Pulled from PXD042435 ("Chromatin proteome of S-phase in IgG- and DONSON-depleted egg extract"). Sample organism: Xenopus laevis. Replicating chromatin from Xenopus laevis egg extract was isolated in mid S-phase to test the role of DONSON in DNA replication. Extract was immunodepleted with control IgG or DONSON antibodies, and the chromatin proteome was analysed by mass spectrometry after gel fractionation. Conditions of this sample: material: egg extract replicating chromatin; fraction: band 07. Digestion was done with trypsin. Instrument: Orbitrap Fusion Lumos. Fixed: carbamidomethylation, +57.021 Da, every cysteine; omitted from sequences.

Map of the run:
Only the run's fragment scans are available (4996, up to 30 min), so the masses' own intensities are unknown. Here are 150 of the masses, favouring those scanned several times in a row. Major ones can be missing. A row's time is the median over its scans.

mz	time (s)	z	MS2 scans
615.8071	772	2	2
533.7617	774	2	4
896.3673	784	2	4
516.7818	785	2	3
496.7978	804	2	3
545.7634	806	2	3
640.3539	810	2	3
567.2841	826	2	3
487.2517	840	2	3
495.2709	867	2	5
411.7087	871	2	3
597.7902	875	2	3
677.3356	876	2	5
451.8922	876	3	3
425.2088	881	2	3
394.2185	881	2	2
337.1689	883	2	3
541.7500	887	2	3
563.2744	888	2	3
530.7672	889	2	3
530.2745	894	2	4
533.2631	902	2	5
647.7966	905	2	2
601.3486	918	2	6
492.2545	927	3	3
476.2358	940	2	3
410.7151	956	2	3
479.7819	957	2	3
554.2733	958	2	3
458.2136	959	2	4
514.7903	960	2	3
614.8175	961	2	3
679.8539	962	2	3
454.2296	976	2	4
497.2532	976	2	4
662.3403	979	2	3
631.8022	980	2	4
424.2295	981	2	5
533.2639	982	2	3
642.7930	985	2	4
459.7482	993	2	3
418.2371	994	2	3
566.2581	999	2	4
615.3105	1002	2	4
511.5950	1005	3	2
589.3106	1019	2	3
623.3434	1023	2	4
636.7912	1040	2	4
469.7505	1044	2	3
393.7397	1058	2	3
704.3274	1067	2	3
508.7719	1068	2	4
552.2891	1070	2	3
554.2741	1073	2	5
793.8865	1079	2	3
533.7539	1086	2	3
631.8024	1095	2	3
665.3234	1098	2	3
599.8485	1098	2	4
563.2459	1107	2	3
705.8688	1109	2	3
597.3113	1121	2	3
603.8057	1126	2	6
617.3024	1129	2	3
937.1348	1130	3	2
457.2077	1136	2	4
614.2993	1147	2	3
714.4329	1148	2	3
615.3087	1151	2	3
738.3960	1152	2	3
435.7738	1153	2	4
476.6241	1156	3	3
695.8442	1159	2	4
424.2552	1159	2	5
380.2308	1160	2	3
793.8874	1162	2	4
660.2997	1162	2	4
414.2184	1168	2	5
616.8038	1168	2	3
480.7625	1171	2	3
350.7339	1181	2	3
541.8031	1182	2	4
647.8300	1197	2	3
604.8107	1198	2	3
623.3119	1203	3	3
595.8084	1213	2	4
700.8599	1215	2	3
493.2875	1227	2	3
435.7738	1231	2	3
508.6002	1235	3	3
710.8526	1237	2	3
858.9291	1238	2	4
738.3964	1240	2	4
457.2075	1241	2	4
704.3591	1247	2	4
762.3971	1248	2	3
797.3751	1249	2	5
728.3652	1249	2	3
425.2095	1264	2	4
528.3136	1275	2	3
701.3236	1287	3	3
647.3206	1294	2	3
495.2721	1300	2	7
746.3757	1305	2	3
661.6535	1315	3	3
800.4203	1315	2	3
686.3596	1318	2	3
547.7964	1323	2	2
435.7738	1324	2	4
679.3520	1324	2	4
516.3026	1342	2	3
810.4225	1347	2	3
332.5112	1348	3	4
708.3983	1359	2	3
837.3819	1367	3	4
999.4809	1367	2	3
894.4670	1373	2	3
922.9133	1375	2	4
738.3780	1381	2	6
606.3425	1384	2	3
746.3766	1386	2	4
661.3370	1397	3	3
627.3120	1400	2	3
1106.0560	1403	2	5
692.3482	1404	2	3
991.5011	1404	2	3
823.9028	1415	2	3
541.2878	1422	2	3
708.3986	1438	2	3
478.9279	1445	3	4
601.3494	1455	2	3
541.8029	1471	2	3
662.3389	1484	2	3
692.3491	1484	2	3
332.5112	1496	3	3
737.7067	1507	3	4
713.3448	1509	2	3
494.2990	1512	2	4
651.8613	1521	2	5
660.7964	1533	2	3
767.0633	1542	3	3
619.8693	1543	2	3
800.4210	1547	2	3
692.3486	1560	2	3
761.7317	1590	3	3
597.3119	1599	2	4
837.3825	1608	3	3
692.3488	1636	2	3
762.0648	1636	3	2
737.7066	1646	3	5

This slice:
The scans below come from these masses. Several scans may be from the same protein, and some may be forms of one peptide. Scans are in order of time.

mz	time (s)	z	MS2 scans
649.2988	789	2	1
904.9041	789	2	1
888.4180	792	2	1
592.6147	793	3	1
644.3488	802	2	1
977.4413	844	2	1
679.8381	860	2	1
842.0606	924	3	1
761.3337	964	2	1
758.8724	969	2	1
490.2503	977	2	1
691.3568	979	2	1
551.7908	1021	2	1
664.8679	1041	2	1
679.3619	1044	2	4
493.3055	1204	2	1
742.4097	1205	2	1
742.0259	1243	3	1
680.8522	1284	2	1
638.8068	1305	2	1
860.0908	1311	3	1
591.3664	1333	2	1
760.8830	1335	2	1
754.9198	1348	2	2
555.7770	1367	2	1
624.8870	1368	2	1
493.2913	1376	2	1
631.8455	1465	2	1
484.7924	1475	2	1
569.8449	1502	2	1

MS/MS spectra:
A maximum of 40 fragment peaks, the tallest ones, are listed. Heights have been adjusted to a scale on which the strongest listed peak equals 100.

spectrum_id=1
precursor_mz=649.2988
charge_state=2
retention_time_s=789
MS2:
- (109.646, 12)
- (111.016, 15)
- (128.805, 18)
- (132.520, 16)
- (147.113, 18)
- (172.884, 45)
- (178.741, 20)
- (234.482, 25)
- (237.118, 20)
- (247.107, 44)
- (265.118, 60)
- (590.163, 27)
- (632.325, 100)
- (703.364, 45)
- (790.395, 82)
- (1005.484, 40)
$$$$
Rank 1: EYNTSAPTEASK [fairly high]
What each peak is: 147.11 y1; 632.33 y6; 703.36 y7; 790.40 y8; 1005.48 y10; 265.12 a2

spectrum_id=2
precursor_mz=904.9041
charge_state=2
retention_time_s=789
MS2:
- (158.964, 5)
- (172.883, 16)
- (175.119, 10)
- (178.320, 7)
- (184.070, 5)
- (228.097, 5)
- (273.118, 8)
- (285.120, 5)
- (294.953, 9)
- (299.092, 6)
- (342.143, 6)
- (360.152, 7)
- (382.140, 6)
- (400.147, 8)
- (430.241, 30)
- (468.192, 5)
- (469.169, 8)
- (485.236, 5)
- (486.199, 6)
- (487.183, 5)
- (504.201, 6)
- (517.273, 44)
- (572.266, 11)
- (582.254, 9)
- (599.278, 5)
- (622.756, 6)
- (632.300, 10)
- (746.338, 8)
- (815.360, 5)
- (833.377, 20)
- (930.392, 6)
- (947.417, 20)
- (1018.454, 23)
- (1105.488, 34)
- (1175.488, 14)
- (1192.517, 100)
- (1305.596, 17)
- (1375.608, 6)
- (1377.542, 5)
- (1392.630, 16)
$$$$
Rank 1: GSTGNSISSANSNDSPASR [high]
What each peak is: 175.12 y1; 430.24 y4; 517.27 y5; 632.30 y6; 746.34 y7; 833.38 y8; 947.42 y9; 1018.45 y10; 1105.49 y11; 1192.52 y12; 1305.60 y13; 1392.63 y14; 504.20 b6; 815.36 y8-H2O; 930.39 y9-NH3; 1175.49 y12-NH3; 1375.61 y14-NH3; 228.10 b3-H2O; 285.12 b4-H2O; 400.15 b5-NH3; 486.20 b6-H2O; 487.18 b6-NH3; 599.28 b7-H2O; 273.12 int(TGN); 360.15 int(STGN)

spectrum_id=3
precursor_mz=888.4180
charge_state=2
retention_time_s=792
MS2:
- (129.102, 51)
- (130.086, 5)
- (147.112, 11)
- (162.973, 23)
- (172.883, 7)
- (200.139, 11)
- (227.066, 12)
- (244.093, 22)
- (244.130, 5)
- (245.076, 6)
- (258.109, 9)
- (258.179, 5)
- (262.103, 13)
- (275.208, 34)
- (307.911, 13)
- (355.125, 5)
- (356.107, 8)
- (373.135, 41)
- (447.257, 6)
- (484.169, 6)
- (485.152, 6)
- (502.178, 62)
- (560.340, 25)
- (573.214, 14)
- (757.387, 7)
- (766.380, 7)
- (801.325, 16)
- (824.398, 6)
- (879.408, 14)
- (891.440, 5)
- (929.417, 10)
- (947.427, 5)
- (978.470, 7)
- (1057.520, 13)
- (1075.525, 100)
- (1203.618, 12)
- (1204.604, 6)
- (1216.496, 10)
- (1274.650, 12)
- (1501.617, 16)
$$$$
Rank 1: [Acetyl]-SDQEAKPSSEDLGDKK [high]
What each peak is: 147.11 y1; 275.21 y2; 447.26 y4; 560.34 y5; 891.44 y8; 978.47 y9; 1075.53 y10; 1203.62 y11; 1274.65 y12; 766.38 y14²⁺; 245.08 b2; 373.14 b3; 502.18 b4; 573.21 b5; 1216.50 b11; 1501.62 b14; 129.10 y1-H2O; 130.09 y1-NH3; 258.18 y2-NH3; 1057.52 y10-H2O; 227.07 b2-H2O; 355.13 b3-H2O; 356.11 b3-NH3; 484.17 b4-H2O; 485.15 b4-NH3; 879.41 prec-H2O²⁺; 200.14 int(AK); 244.09 int(DQ); 244.13 int(DK); 258.11 int(QE)

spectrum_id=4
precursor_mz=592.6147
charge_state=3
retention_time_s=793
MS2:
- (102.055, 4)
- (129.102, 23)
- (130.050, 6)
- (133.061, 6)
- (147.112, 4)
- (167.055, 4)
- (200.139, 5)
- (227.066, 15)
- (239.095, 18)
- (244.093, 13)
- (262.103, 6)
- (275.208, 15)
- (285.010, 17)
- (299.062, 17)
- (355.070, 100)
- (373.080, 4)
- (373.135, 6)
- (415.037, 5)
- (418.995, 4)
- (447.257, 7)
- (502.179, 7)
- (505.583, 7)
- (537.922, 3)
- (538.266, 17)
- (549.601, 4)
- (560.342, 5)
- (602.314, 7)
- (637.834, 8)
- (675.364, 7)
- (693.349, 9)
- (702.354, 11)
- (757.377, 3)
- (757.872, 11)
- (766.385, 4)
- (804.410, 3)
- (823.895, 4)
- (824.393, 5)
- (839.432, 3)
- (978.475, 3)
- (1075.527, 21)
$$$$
The same neutral mass as scan 3, at another charge and at about the same time. Recurring here: scan 3's b4, y1, y2, y4, y5, y9, y10 and y14²⁺.
Rank 1: [Acetyl]-SDQEAKPSSEDLGDKK [high]
What each peak is: 147.11 y1; 275.21 y2; 447.26 y4; 560.34 y5; 675.36 y6; 804.41 y7; 978.48 y9; 1075.53 y10; 538.27 y10²⁺; 602.31 y11²⁺; 637.83 y12²⁺; 702.35 y13²⁺; 766.39 y14²⁺; 823.90 y15²⁺; 549.60 y15³⁺; 130.05 b1; 373.14 b3; 502.18 b4; 129.10 y1-H2O; 693.35 y13-H2O²⁺; 757.38 y14-H2O²⁺; 757.87 y14-NH3²⁺; 227.07 b2-H2O; 102.06 a1; 200.14 int(AK); 244.09 int(DQ); 824.39 y15²⁺ 13C

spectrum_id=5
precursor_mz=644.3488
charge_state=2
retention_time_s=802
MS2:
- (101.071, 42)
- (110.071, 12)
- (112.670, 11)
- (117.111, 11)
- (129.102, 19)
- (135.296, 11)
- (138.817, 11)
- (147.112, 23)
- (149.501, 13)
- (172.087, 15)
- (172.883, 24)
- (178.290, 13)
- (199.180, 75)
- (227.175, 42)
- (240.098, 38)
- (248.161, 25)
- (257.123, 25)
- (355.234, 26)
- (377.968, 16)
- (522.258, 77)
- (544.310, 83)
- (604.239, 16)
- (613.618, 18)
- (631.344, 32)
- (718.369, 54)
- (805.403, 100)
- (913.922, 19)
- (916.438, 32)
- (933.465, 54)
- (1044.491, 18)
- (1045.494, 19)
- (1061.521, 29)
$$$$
Rank 1: ILQQSSSPAQTK [high]
What each peak is: 147.11 y1; 248.16 y2; 544.31 y5; 631.34 y6; 718.37 y7; 805.40 y8; 933.47 y9; 1061.52 y10; 227.18 b2; 355.23 b3; 129.10 y1-H2O; 916.44 y9-NH3; 1044.49 y10-NH3; 522.26 y10-H2O²⁺; 199.18 a2; 257.12 int(QQ); 101.07 imm. Q; 1045.49 y10-NH3 13C

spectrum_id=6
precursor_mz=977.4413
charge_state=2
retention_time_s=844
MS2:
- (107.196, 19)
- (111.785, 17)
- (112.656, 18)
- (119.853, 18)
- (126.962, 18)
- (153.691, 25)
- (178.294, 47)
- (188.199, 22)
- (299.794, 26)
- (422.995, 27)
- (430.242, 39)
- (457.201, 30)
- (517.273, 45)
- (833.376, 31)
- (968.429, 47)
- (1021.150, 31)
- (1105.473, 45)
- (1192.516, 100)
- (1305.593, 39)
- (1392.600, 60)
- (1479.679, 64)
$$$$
Rank 1: GSTGTASSLSSANSNDSPASR [fairly high]
What each peak is: 430.24 y4; 517.27 y5; 833.38 y8; 1105.47 y11; 1192.52 y12; 1305.59 y13; 1479.68 y15; 457.20 b6-H2O; 968.43 prec-H2O²⁺

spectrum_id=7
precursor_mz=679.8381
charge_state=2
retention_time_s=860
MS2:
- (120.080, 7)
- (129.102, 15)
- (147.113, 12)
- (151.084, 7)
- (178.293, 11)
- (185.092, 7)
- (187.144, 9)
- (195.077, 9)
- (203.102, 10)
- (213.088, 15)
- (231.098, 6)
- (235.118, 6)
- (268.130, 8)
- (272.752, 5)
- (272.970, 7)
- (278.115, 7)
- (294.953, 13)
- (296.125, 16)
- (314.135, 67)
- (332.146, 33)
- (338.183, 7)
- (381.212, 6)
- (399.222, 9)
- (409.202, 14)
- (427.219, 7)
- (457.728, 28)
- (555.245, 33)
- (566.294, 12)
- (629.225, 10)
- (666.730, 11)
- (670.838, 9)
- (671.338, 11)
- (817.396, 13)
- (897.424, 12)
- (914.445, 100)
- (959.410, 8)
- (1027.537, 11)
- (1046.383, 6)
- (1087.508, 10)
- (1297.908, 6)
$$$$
Rank 1: ETTLPHNGQSFK [high]
What each peak is: 147.11 y1; 381.21 y3; 566.29 y5; 817.40 y7; 409.20 y7²⁺; 914.45 y8; 457.73 y8²⁺; 1027.54 y9; 231.10 b2; 332.15 b3; 129.10 y1-H2O; 897.42 y8-NH3; 213.09 b2-H2O; 314.14 b3-H2O; 427.22 b4-H2O; 203.10 a2; 670.84 prec-H2O²⁺; 235.12 int(PH); 120.08 imm. F; 671.34 prec-H2O²⁺ 13C

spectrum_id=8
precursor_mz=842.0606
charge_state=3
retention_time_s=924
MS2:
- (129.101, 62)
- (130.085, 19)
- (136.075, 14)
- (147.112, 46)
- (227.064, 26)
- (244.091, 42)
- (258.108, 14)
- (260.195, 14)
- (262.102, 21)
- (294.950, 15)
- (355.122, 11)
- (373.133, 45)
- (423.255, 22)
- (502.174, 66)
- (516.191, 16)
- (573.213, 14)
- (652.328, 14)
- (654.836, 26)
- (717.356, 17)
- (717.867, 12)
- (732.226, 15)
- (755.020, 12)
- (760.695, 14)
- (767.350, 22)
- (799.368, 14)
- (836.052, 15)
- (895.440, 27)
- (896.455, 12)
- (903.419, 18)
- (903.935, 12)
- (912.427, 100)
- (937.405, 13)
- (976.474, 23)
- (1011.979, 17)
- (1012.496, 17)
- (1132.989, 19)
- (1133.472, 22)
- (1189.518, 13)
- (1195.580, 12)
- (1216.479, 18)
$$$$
Compared with scan 4, this peptide measures about 748.34 Da heavier. The peaks in common include that scan's b3, b4 and y1. Shifted by that mass, divided by the ion's charge: that scan's y4 to 1195.58 (y11 here), y10²⁺ to 912.43 (y17²⁺ here), y11²⁺ to 976.47 (y18²⁺ here).
Rank 1: [Acetyl]-SDQEAKPSSEDLGDKKDGGDYIK [high]
What each peak is: 147.11 y1; 260.20 y2; 423.26 y3; 652.33 y6; 767.35 y7; 895.44 y8; 1195.58 y11; 654.84 y12²⁺; 912.43 y17²⁺; 976.47 y18²⁺; 1011.98 y19²⁺; 760.70 y21³⁺; 373.13 b3; 502.17 b4; 573.21 b5; 1216.48 b11; 1132.99 b21²⁺; 1189.52 b22²⁺; 129.10 y1-H2O; 130.09 y1-NH3; 903.42 y17-H2O²⁺; 227.06 b2-H2O; 355.12 b3-H2O; 836.05 prec-H2O³⁺; 244.09 int(DQ); 258.11 int(QE); 516.19 int(PSSED); 136.08 imm. Y

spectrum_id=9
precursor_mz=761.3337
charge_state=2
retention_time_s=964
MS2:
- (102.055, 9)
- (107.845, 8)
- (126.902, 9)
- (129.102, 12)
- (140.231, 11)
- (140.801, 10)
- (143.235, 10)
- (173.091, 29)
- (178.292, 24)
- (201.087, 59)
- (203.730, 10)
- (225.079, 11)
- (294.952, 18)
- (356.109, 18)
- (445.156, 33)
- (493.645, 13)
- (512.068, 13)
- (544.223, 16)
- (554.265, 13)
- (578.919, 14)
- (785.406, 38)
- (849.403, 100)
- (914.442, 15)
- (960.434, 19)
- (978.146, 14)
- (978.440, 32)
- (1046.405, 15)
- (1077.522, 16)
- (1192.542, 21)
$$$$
Rank 1: AEEDVEPESIM[Oxidation]EK [fairly high]
What each peak is: 849.40 y7; 978.44 y8; 1077.52 y9; 1192.54 y10; 201.09 b2; 445.16 b4; 544.22 b5; 129.10 y1-H2O; 785.41 y7-CH4SO; 914.44 y8-CH4SO; 960.43 y8-H2O; 173.09 a2; 102.06 imm. E

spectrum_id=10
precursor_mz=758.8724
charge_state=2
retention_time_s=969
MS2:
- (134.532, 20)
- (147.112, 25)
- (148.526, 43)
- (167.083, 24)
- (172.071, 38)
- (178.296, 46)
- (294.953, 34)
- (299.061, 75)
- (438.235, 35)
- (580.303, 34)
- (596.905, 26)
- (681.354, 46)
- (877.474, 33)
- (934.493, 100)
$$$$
Rank 1: GNEGPQGPVGSVYQK [high]
What each peak is: 147.11 y1; 438.24 y3; 681.35 y6; 877.47 y8; 934.49 y9; 580.30 y11²⁺; 172.07 b2

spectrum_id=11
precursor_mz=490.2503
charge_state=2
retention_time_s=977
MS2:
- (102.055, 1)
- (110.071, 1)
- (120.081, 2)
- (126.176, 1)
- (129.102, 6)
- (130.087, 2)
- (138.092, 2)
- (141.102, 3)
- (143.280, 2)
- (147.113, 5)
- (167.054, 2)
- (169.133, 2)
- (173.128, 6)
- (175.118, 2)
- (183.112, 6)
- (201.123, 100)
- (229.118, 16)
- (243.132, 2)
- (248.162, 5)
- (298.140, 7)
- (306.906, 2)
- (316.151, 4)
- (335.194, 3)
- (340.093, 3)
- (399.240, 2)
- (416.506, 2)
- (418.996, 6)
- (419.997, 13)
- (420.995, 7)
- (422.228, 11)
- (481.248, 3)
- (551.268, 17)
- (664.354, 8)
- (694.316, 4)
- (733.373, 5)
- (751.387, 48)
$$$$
Rank 1: DLSLESSTK [high]
What each peak is: 147.11 y1; 248.16 y2; 335.19 y3; 422.23 y4; 551.27 y5; 664.35 y6; 751.39 y7; 229.12 b2; 316.15 b3; 129.10 y1-H2O; 130.09 y1-NH3; 733.37 y7-H2O; 298.14 b3-H2O; 201.12 a2; 481.25 prec-H2O²⁺; 102.06 imm. E

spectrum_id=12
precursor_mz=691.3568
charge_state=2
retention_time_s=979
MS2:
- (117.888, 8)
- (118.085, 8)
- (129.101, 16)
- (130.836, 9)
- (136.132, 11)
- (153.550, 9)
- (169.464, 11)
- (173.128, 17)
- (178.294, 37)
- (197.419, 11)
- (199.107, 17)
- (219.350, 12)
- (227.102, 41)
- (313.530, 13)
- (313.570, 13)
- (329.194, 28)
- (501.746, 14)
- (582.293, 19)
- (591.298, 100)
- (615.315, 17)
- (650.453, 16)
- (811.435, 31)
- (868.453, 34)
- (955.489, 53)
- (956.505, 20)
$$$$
Rank 1: SLPESGPVSAQPGR [fairly high]
What each peak is: 329.19 y3; 615.32 y6; 811.44 y8; 868.45 y9; 955.49 y10; 591.30 y12²⁺; 582.29 y12-H2O²⁺; 173.13 a2; 199.11 int(PE-CO); 227.10 int(PE)

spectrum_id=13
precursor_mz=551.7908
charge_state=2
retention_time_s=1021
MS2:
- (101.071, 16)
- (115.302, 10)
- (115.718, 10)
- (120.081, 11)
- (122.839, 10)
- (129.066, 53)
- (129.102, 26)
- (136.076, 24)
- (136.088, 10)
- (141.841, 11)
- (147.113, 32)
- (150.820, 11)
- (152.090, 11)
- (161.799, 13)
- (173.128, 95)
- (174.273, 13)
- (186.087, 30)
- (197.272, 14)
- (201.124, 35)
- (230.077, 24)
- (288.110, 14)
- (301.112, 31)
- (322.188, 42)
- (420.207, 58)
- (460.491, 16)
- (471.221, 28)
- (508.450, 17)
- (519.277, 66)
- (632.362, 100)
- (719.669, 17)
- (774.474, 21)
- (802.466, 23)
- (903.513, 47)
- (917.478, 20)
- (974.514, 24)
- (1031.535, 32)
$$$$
Rank 1: AGGDRFIPNR [very low]
What each peak is: 802.47 y6; 974.51 y8; 1031.54 y9; 129.07 b2; 186.09 b3; 301.11 b4; 101.07 a2; 230.08 int(GGD); 120.08 imm. F

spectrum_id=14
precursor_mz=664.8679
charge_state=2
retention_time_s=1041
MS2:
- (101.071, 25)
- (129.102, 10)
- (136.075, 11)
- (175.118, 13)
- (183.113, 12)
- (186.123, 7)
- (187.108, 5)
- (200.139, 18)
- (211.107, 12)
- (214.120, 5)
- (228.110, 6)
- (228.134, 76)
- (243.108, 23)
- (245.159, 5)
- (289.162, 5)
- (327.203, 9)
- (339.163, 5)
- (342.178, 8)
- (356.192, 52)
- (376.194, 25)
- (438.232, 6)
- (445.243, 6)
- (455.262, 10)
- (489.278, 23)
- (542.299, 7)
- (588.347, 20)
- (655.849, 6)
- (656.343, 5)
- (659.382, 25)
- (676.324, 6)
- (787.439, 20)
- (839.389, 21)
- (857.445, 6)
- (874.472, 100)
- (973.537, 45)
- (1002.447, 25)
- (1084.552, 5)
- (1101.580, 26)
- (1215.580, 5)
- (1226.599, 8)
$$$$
Rank 1: INQVSQAVLSNR [high]
What each peak is: 175.12 y1; 289.16 y2; 376.19 y3; 489.28 y4; 588.35 y5; 659.38 y6; 787.44 y7; 874.47 y8; 973.54 y9; 228.13 b2; 356.19 b3; 455.26 b4; 542.30 b5; 857.45 y8-NH3; 211.11 b2-NH3; 339.16 b3-NH3; 438.23 b4-NH3; 200.14 a2; 187.11 int(VS); 243.11 int(NQ); 342.18 int(NQV); 101.07 imm. Q
Probable second peptide in the scan: INVYYNEATGGK (2+, m/z 664.83): 327.20 b3; 676.32 y7; 839.39 y8; 1002.45 y9

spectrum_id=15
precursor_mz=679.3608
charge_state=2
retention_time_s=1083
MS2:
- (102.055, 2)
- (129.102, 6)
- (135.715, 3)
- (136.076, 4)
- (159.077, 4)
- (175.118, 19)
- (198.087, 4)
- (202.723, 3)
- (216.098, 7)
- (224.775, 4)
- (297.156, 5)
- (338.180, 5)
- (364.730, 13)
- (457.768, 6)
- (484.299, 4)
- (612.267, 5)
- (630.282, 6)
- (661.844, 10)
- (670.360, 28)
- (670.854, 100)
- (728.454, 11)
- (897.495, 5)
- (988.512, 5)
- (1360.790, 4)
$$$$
Rank 1: unknown

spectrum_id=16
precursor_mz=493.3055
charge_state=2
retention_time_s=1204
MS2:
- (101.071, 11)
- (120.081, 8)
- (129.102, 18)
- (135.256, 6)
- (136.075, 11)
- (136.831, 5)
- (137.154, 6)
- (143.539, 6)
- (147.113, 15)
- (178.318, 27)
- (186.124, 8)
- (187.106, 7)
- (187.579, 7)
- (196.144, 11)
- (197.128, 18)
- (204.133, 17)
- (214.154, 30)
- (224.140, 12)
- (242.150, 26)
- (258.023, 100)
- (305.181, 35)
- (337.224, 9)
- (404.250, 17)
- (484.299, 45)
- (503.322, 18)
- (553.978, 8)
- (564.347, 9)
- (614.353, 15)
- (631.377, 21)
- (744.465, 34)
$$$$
Rank 1: QLLQVVTGK [high]
What each peak is: 147.11 y1; 204.13 y2; 305.18 y3; 404.25 y4; 503.32 y5; 631.38 y6; 744.47 y7; 242.15 b2; 129.10 y1-H2O; 186.12 y2-H2O; 187.11 y2-NH3; 614.35 y6-NH3; 224.14 b2-H2O; 337.22 b3-H2O; 564.35 b5-H2O; 101.07 a1; 214.15 a2; 484.30 prec-H2O²⁺

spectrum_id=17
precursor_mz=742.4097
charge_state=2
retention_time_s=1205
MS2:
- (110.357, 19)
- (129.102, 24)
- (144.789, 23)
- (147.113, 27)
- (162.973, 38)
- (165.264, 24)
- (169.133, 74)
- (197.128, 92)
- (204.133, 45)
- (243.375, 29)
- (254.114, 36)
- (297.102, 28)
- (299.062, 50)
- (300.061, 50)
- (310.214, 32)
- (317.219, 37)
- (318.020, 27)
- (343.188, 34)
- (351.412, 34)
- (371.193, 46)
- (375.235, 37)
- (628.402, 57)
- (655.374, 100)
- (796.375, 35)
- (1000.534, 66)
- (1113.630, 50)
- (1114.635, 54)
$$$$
Rank 1: SSPVINNGSPTILGK [high]
What each peak is: 147.11 y1; 204.13 y2; 317.22 y3; 628.40 y6; 1000.53 y10; 1113.63 y11; 655.37 y13²⁺; 371.19 b4; 129.10 y1-H2O; 254.11 b3-H2O; 310.21 int(PVI); 1114.64 y11 13C

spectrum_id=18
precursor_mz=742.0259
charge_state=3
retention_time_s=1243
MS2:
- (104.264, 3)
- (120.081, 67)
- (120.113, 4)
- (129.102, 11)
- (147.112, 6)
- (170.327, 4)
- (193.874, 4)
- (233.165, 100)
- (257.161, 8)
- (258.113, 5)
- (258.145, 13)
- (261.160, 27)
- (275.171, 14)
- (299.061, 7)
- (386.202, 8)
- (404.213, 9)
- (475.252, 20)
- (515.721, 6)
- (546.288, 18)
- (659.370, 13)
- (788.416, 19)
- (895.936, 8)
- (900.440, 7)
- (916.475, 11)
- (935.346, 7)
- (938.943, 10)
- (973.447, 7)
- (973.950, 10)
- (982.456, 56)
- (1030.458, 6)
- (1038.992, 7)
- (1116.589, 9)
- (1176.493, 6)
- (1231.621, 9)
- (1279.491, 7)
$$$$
Rank 1: FLSSGEEDKDSLQELAAEQK [high]
What each peak is: 147.11 y1; 275.17 y2; 404.21 y3; 475.25 y4; 546.29 y5; 659.37 y6; 788.42 y7; 916.48 y8; 1116.59 y10; 1231.62 y11; 938.94 y17²⁺; 982.46 y18²⁺; 1038.99 y19²⁺; 261.16 b2; 129.10 y1-H2O; 257.16 y2-H2O; 258.15 y2-NH3; 386.20 y3-H2O; 973.45 y18-H2O²⁺; 973.95 y18-NH3²⁺; 233.17 a2; 120.08 imm. F

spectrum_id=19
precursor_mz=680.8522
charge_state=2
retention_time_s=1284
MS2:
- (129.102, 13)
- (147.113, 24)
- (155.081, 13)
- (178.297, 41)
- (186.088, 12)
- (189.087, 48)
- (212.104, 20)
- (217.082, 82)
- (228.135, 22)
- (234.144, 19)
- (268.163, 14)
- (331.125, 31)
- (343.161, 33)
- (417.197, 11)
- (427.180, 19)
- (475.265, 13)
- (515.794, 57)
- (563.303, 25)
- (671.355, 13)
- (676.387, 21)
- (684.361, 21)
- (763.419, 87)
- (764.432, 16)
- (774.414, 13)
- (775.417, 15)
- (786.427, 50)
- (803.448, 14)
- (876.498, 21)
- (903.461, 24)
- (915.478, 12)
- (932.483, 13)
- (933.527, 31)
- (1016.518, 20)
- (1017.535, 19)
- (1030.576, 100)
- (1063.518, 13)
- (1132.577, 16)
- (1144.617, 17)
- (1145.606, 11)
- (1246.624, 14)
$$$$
Rank 1: SENPGISITDLSK [high]
What each peak is: 147.11 y1; 234.14 y2; 563.30 y5; 676.39 y6; 763.42 y7; 876.50 y8; 933.53 y9; 1030.58 y10; 515.79 y10²⁺; 1144.62 y11; 217.08 b2; 331.13 b3; 129.10 y1-H2O; 189.09 a2; 155.08 int(PG); 212.10 int(NP); 268.16 int(PGI); 417.20 int(SITD)

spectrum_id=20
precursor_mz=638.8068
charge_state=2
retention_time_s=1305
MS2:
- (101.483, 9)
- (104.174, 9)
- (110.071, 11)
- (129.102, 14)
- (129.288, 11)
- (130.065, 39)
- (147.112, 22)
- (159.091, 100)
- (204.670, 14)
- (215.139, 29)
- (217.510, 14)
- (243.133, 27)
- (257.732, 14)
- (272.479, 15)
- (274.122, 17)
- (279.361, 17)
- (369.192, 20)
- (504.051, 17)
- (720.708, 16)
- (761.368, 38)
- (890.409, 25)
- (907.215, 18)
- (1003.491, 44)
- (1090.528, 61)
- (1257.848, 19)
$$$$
Rank 1: WSLELEDQEK [high]
What each peak is: 147.11 y1; 761.37 y6; 890.41 y7; 1003.49 y8; 1090.53 y9; 274.12 b2; 129.10 y1-H2O; 369.19 b3-H2O; 215.14 int(LE-CO); 243.13 int(LE); 159.09 imm. W

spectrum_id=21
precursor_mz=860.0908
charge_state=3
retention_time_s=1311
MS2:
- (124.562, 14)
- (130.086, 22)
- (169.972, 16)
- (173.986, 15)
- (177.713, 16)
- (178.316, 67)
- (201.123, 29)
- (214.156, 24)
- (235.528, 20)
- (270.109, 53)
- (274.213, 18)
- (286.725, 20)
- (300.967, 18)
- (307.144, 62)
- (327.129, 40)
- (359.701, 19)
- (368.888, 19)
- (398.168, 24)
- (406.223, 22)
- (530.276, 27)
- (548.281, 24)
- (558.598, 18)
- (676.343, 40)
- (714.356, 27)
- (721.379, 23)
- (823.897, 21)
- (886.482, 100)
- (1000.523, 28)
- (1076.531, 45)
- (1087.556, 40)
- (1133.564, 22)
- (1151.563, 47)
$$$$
Rank 1: EVIEHLNTSAGPGDASNPLQQICK [fairly high]
What each peak is: 307.14 y2; 548.28 y4; 676.34 y5; 886.48 y7; 1000.52 y8; 1087.56 y9; 714.36 y13²⁺; 721.38 b6; 1151.56 b11; 130.09 y1-NH3; 530.28 y4-H2O; 1076.53 b10-H2O; 1133.56 b11-H2O; 201.12 a2; 270.11 int(PGD); 327.13 int(GPGD)

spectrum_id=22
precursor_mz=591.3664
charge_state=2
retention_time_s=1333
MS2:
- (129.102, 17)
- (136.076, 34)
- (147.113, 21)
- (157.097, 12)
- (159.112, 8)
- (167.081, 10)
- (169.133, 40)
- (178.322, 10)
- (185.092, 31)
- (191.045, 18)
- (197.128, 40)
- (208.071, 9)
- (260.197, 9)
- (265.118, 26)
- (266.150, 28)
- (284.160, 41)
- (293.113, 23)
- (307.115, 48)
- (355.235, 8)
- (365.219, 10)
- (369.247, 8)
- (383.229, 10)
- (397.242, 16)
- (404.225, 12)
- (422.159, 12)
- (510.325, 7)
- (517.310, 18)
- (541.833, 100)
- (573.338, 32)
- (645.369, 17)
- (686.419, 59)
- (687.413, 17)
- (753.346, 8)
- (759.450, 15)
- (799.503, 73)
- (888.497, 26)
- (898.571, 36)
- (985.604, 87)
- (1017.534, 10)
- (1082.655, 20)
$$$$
Rank 1: VPSVILNQALK [high]
What each peak is: 147.11 y1; 260.20 y2; 573.34 y5; 686.42 y6; 799.50 y7; 898.57 y8; 985.60 y9; 1082.66 y10; 541.83 y10²⁺; 197.13 b2; 284.16 b3; 383.23 b4; 129.10 y1-H2O; 266.15 b3-H2O; 365.22 b4-H2O; 169.13 a2; 355.24 a4; 157.10 int(PS-CO); 167.08 int(PS-H2O); 185.09 int(PS); 397.24 int(PSVI); 510.33 int(PSVIL)
Probable second peptide in the scan: YEELQITAGR (2+, m/z 590.30): 293.11 b2; 404.23 y4; 422.16 b3; 517.31 y5; 645.37 y6

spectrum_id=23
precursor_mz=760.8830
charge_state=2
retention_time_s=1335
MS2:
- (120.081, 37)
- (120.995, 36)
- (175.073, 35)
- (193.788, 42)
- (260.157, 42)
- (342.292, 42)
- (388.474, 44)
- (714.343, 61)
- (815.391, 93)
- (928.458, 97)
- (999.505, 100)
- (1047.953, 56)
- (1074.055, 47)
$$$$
Rank 1: SSSFLAITPESEPR [fairly high]
What each peak is: 714.34 y6; 815.39 y7; 928.46 y8; 999.51 y9; 175.07 b2; 120.08 imm. F

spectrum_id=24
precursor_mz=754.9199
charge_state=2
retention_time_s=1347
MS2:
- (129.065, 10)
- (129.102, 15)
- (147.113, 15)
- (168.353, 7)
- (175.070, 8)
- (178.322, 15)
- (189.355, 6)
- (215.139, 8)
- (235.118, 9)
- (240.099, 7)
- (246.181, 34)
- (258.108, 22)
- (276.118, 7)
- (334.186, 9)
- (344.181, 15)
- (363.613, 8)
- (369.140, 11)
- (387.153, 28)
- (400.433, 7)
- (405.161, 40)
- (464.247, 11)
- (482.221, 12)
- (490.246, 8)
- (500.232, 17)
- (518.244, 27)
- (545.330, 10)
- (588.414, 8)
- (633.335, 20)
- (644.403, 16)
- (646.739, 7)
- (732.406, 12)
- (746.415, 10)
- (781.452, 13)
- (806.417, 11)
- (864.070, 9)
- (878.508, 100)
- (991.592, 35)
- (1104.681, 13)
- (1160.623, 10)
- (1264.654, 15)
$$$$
Rank 1: SSTEILPHVLADVK [high]
What each peak is: 147.11 y1; 246.18 y2; 545.33 y5; 644.40 y6; 781.45 y7; 878.51 y8; 991.59 y9; 1104.68 y10; 175.07 b2; 276.12 b3; 405.16 b4; 518.24 b5; 129.10 y1-H2O; 344.18 y3-NH3; 258.11 b3-H2O; 387.15 b4-H2O; 500.23 b5-H2O; 235.12 int(PH); 334.19 int(PHV); 633.34 int(PHVLAD)

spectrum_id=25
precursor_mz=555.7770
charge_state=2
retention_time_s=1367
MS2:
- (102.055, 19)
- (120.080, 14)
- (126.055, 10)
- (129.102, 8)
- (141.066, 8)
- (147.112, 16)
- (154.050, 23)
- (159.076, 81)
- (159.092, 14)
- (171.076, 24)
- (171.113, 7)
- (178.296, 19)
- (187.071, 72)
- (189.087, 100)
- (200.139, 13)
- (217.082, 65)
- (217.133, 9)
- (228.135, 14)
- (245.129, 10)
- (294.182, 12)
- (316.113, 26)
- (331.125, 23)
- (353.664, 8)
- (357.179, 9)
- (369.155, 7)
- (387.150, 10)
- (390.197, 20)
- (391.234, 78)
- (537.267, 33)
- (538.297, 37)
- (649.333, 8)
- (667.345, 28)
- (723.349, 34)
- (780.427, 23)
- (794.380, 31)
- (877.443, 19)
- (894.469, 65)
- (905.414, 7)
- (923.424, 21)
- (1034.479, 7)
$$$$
Rank 1: SENLEFPFK [high]
What each peak is: 147.11 y1; 294.18 y2; 391.23 y3; 538.30 y4; 667.35 y5; 780.43 y6; 894.47 y7; 217.08 b2; 331.13 b3; 129.10 y1-H2O; 649.33 y5-H2O; 877.44 y7-NH3; 189.09 a2; 200.14 int(NL-CO); 217.13 int(FP-CO); 228.14 int(NL); 245.13 int(FP); 357.18 int(ENL); 102.06 imm. E; 120.08 imm. F

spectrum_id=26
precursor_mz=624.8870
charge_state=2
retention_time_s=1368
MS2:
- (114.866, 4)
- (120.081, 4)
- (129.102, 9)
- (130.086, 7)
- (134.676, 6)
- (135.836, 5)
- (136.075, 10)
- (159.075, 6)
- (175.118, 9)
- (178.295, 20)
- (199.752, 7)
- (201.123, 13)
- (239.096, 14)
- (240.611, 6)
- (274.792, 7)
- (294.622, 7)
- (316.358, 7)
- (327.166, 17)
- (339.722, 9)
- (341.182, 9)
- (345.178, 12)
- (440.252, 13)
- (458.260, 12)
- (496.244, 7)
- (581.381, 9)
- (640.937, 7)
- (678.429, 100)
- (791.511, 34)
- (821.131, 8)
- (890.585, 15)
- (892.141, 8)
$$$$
Rank 1: ISGTVIPPPLVR [high]
What each peak is: 175.12 y1; 581.38 y5; 678.43 y6; 339.72 y6²⁺; 791.51 y7; 890.59 y8; 201.12 b2; 458.26 b5; 341.18 b4-H2O; 440.25 b5-H2O; 159.08 int(GT); 345.18 int(SGTV)

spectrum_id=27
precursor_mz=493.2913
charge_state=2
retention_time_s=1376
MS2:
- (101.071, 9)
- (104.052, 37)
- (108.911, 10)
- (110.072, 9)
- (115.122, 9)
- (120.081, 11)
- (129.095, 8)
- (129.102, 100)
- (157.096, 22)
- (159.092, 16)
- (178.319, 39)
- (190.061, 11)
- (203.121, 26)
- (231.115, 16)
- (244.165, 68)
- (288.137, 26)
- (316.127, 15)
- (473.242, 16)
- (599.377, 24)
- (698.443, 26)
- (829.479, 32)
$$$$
Rank 1: GVMVLEIPK [high]
What each peak is: 244.17 y2; 599.38 y5; 698.44 y6; 829.48 y7; 157.10 b2; 288.14 b3; 129.10 a2; 203.12 int(VM-CO); 231.12 int(VM); 473.24 int(MVLE); 104.05 imm. M

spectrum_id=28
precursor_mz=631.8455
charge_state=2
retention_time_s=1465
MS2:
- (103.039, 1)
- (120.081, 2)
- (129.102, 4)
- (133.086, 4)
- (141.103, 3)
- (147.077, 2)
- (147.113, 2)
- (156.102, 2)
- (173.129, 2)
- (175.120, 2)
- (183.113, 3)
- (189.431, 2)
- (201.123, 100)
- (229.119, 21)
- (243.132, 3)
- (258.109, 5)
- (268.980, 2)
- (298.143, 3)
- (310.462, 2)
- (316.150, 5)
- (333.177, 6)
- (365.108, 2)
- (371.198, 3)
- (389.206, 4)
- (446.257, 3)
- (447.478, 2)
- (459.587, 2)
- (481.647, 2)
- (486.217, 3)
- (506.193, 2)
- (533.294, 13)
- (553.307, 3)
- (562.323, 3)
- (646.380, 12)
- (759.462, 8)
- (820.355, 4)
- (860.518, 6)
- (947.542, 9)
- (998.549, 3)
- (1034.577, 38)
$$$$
Rank 1: DISSTLISLADK [high]
What each peak is: 147.11 y1; 333.18 y3; 446.26 y4; 533.29 y5; 646.38 y6; 759.46 y7; 860.52 y8; 947.54 y9; 1034.58 y10; 229.12 b2; 316.15 b3; 129.10 y1-H2O; 298.14 b3-H2O; 486.22 b5-H2O; 201.12 a2; 389.21 int(ISST)

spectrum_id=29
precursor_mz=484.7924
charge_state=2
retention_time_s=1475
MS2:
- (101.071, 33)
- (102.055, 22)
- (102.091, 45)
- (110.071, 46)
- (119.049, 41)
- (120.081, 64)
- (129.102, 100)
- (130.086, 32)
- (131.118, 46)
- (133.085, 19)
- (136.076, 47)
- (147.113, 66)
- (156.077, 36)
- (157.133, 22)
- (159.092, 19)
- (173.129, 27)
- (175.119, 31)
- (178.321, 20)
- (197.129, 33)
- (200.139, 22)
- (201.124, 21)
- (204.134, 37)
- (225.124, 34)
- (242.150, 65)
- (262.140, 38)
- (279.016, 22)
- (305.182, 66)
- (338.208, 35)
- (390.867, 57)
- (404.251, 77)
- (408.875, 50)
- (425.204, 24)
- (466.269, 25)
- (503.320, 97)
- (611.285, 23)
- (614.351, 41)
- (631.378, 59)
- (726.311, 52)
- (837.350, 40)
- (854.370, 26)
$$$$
Against scan 16, the neutral mass is about 17.03 Da lighter. The peaks in common include scan 16's y1, y2, y3, y4, y5 and y6. Moved by the same mass: scan 16's b2 to 225.12.
Rank 1: [Gln->pyro-Glu]-QLLQVVTGK [high]
What each peak is: 147.11 y1; 204.13 y2; 305.18 y3; 404.25 y4; 503.32 y5; 631.38 y6; 225.12 b2; 338.21 b3; 466.27 b4; 129.10 y1-H2O; 130.09 y1-NH3; 614.35 y6-NH3; 197.13 a2; 101.07 imm. Q

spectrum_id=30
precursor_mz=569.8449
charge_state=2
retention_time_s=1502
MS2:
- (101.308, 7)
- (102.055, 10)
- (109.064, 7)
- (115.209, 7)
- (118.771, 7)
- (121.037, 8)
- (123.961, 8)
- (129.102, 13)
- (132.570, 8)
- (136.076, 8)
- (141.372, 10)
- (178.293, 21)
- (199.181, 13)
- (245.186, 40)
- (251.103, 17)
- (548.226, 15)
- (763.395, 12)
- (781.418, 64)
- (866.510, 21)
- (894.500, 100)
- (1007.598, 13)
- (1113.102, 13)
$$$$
Rank 1: ELRDPGLLLL [fairly high]
What each peak is: 245.19 y2; 781.42 b7; 894.50 b8; 1007.60 b9; 763.40 b7-H2O; 102.06 a1; 866.51 a8

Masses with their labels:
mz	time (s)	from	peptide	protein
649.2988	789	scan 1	EYNTSAPTEASK	ssrp1
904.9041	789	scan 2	GSTGNSISSANSNDSPASR	gatad2a.S
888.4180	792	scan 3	[Acetyl]-SDQEAKPSSEDLGDKK	sumo1-a (or a close relative)
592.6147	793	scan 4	[Acetyl]-SDQEAKPSSEDLGDKK	sumo1-a (or a close relative)
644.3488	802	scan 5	ILQQSSSPAQTK	gatad2a.S
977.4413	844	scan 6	GSTGTASSLSSANSNDSPASR	a variant or close relative of gatad2a.S
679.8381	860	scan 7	ETTLPHNGQSFK	nup88.S
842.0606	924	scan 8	[Acetyl]-SDQEAKPSSEDLGDKKDGGDYIK	sumo1-a
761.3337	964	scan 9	AEEDVEPESIM[Oxidation]EK	dbnl-a (or a close relative)
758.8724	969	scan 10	GNEGPQGPVGSVYQK	dbnl-a (or a close relative)
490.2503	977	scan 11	DLSLESSTK	faap100.L
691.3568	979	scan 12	SLPESGPVSAQPGR	dbnl-a
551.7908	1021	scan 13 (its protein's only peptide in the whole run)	AGGDRFIPNR (only a guess)	cdc20.L, if the peptide is right (rests on one peptide)
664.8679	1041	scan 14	INQVSQAVLSNR	faap100.L
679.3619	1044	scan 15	unknown	-
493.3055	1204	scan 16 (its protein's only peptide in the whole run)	QLLQVVTGK	senp1.S (rests on one peptide)
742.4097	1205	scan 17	SSPVINNGSPTILGK	Metastasis-associated protein MTA1 isoform X1 (A0A8J1LJ49)
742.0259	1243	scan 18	FLSSGEEDKDSLQELAAEQK	nup88.S
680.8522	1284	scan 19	SENPGISITDLSK	ssrp1
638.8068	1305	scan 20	WSLELEDQEK	nup62.L
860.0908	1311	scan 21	EVIEHLNTSAGPGDASNPLQQICK	nup62.L
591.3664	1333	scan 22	VPSVILNQALK	faap100.L
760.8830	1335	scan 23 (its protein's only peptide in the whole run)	SSSFLAITPESEPR	nusap1-a (or a close relative) (rests on one peptide)
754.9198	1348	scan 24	SSTEILPHVLADVK	nup88.S
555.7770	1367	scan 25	SENLEFPFK	faap100.L
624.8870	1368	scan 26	ISGTVIPPPLVR	gatad2a.S
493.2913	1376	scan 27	GVMVLEIPK	nup88.S
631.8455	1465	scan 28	DISSTLISLADK	Metastasis-associated protein MTA1 isoform X1 (A0A8J1LJ49)
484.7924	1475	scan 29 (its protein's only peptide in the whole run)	[Gln->pyro-Glu]-QLLQVVTGK	senp1.S (rests on one peptide)
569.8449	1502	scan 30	ELRDPGLLLL	faap100.L

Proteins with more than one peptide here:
- Scans 1 and 19: 2 peptides of FACT complex subunit SSRP1 (ssrp1, Q9W602). These scans cover residues 561-573 and 607-618 of its 693 residues.
- Scans 2, 5, 6 and 26: 4 peptides of Uncharacterized protein LOC100158394 isoform X1 (gatad2a.S, A0A8J0U284) or of its close relatives.
- Scans 3, 4 and 8: 2 peptides of Small ubiquitin-related modifier 1-A (sumo1-a, O57686). These scans cover residues 2-24 of its 102 residues. 1 of the peptides could also come from a close relative.
- Scans 7, 18, 24 and 27: 4 peptides of Nucleoporin 88kDa S homeolog (nup88.S, Q6DDV7). These scans cover residues 115-123, 205-216, 411-430 and 498-511 of its 726 residues.
- Scans 9, 10 and 12: 3 peptides of Drebrin-like protein A (dbnl-a, Q7ZXQ9). These scans cover residues 119-131, 149-163 and 265-278 of its 447 residues. 2 of the peptides could also come from a close relative.
- Scans 11, 14, 22, 25 and 30: 5 peptides of Uncharacterized protein LOC414454 isoform X2 (faap100.L, A0A8J1LPM8). These scans cover residues 471-482, 564-572, 682-692, 821-829 and 838-847 of its 847 residues.
- Scans 17 and 28: 2 peptides of Metastasis-associated protein MTA1 isoform X1 (LOC108699277, A0A8J1LJ49). These scans cover residues 50-61 and 552-566 of its 700 residues.
- Scans 20 and 21: 2 peptides of Nuclear pore glycoprotein p62 (nup62.L, A0A8J1LET0). These scans cover residues 374-383 and 487-510 of its 556 residues.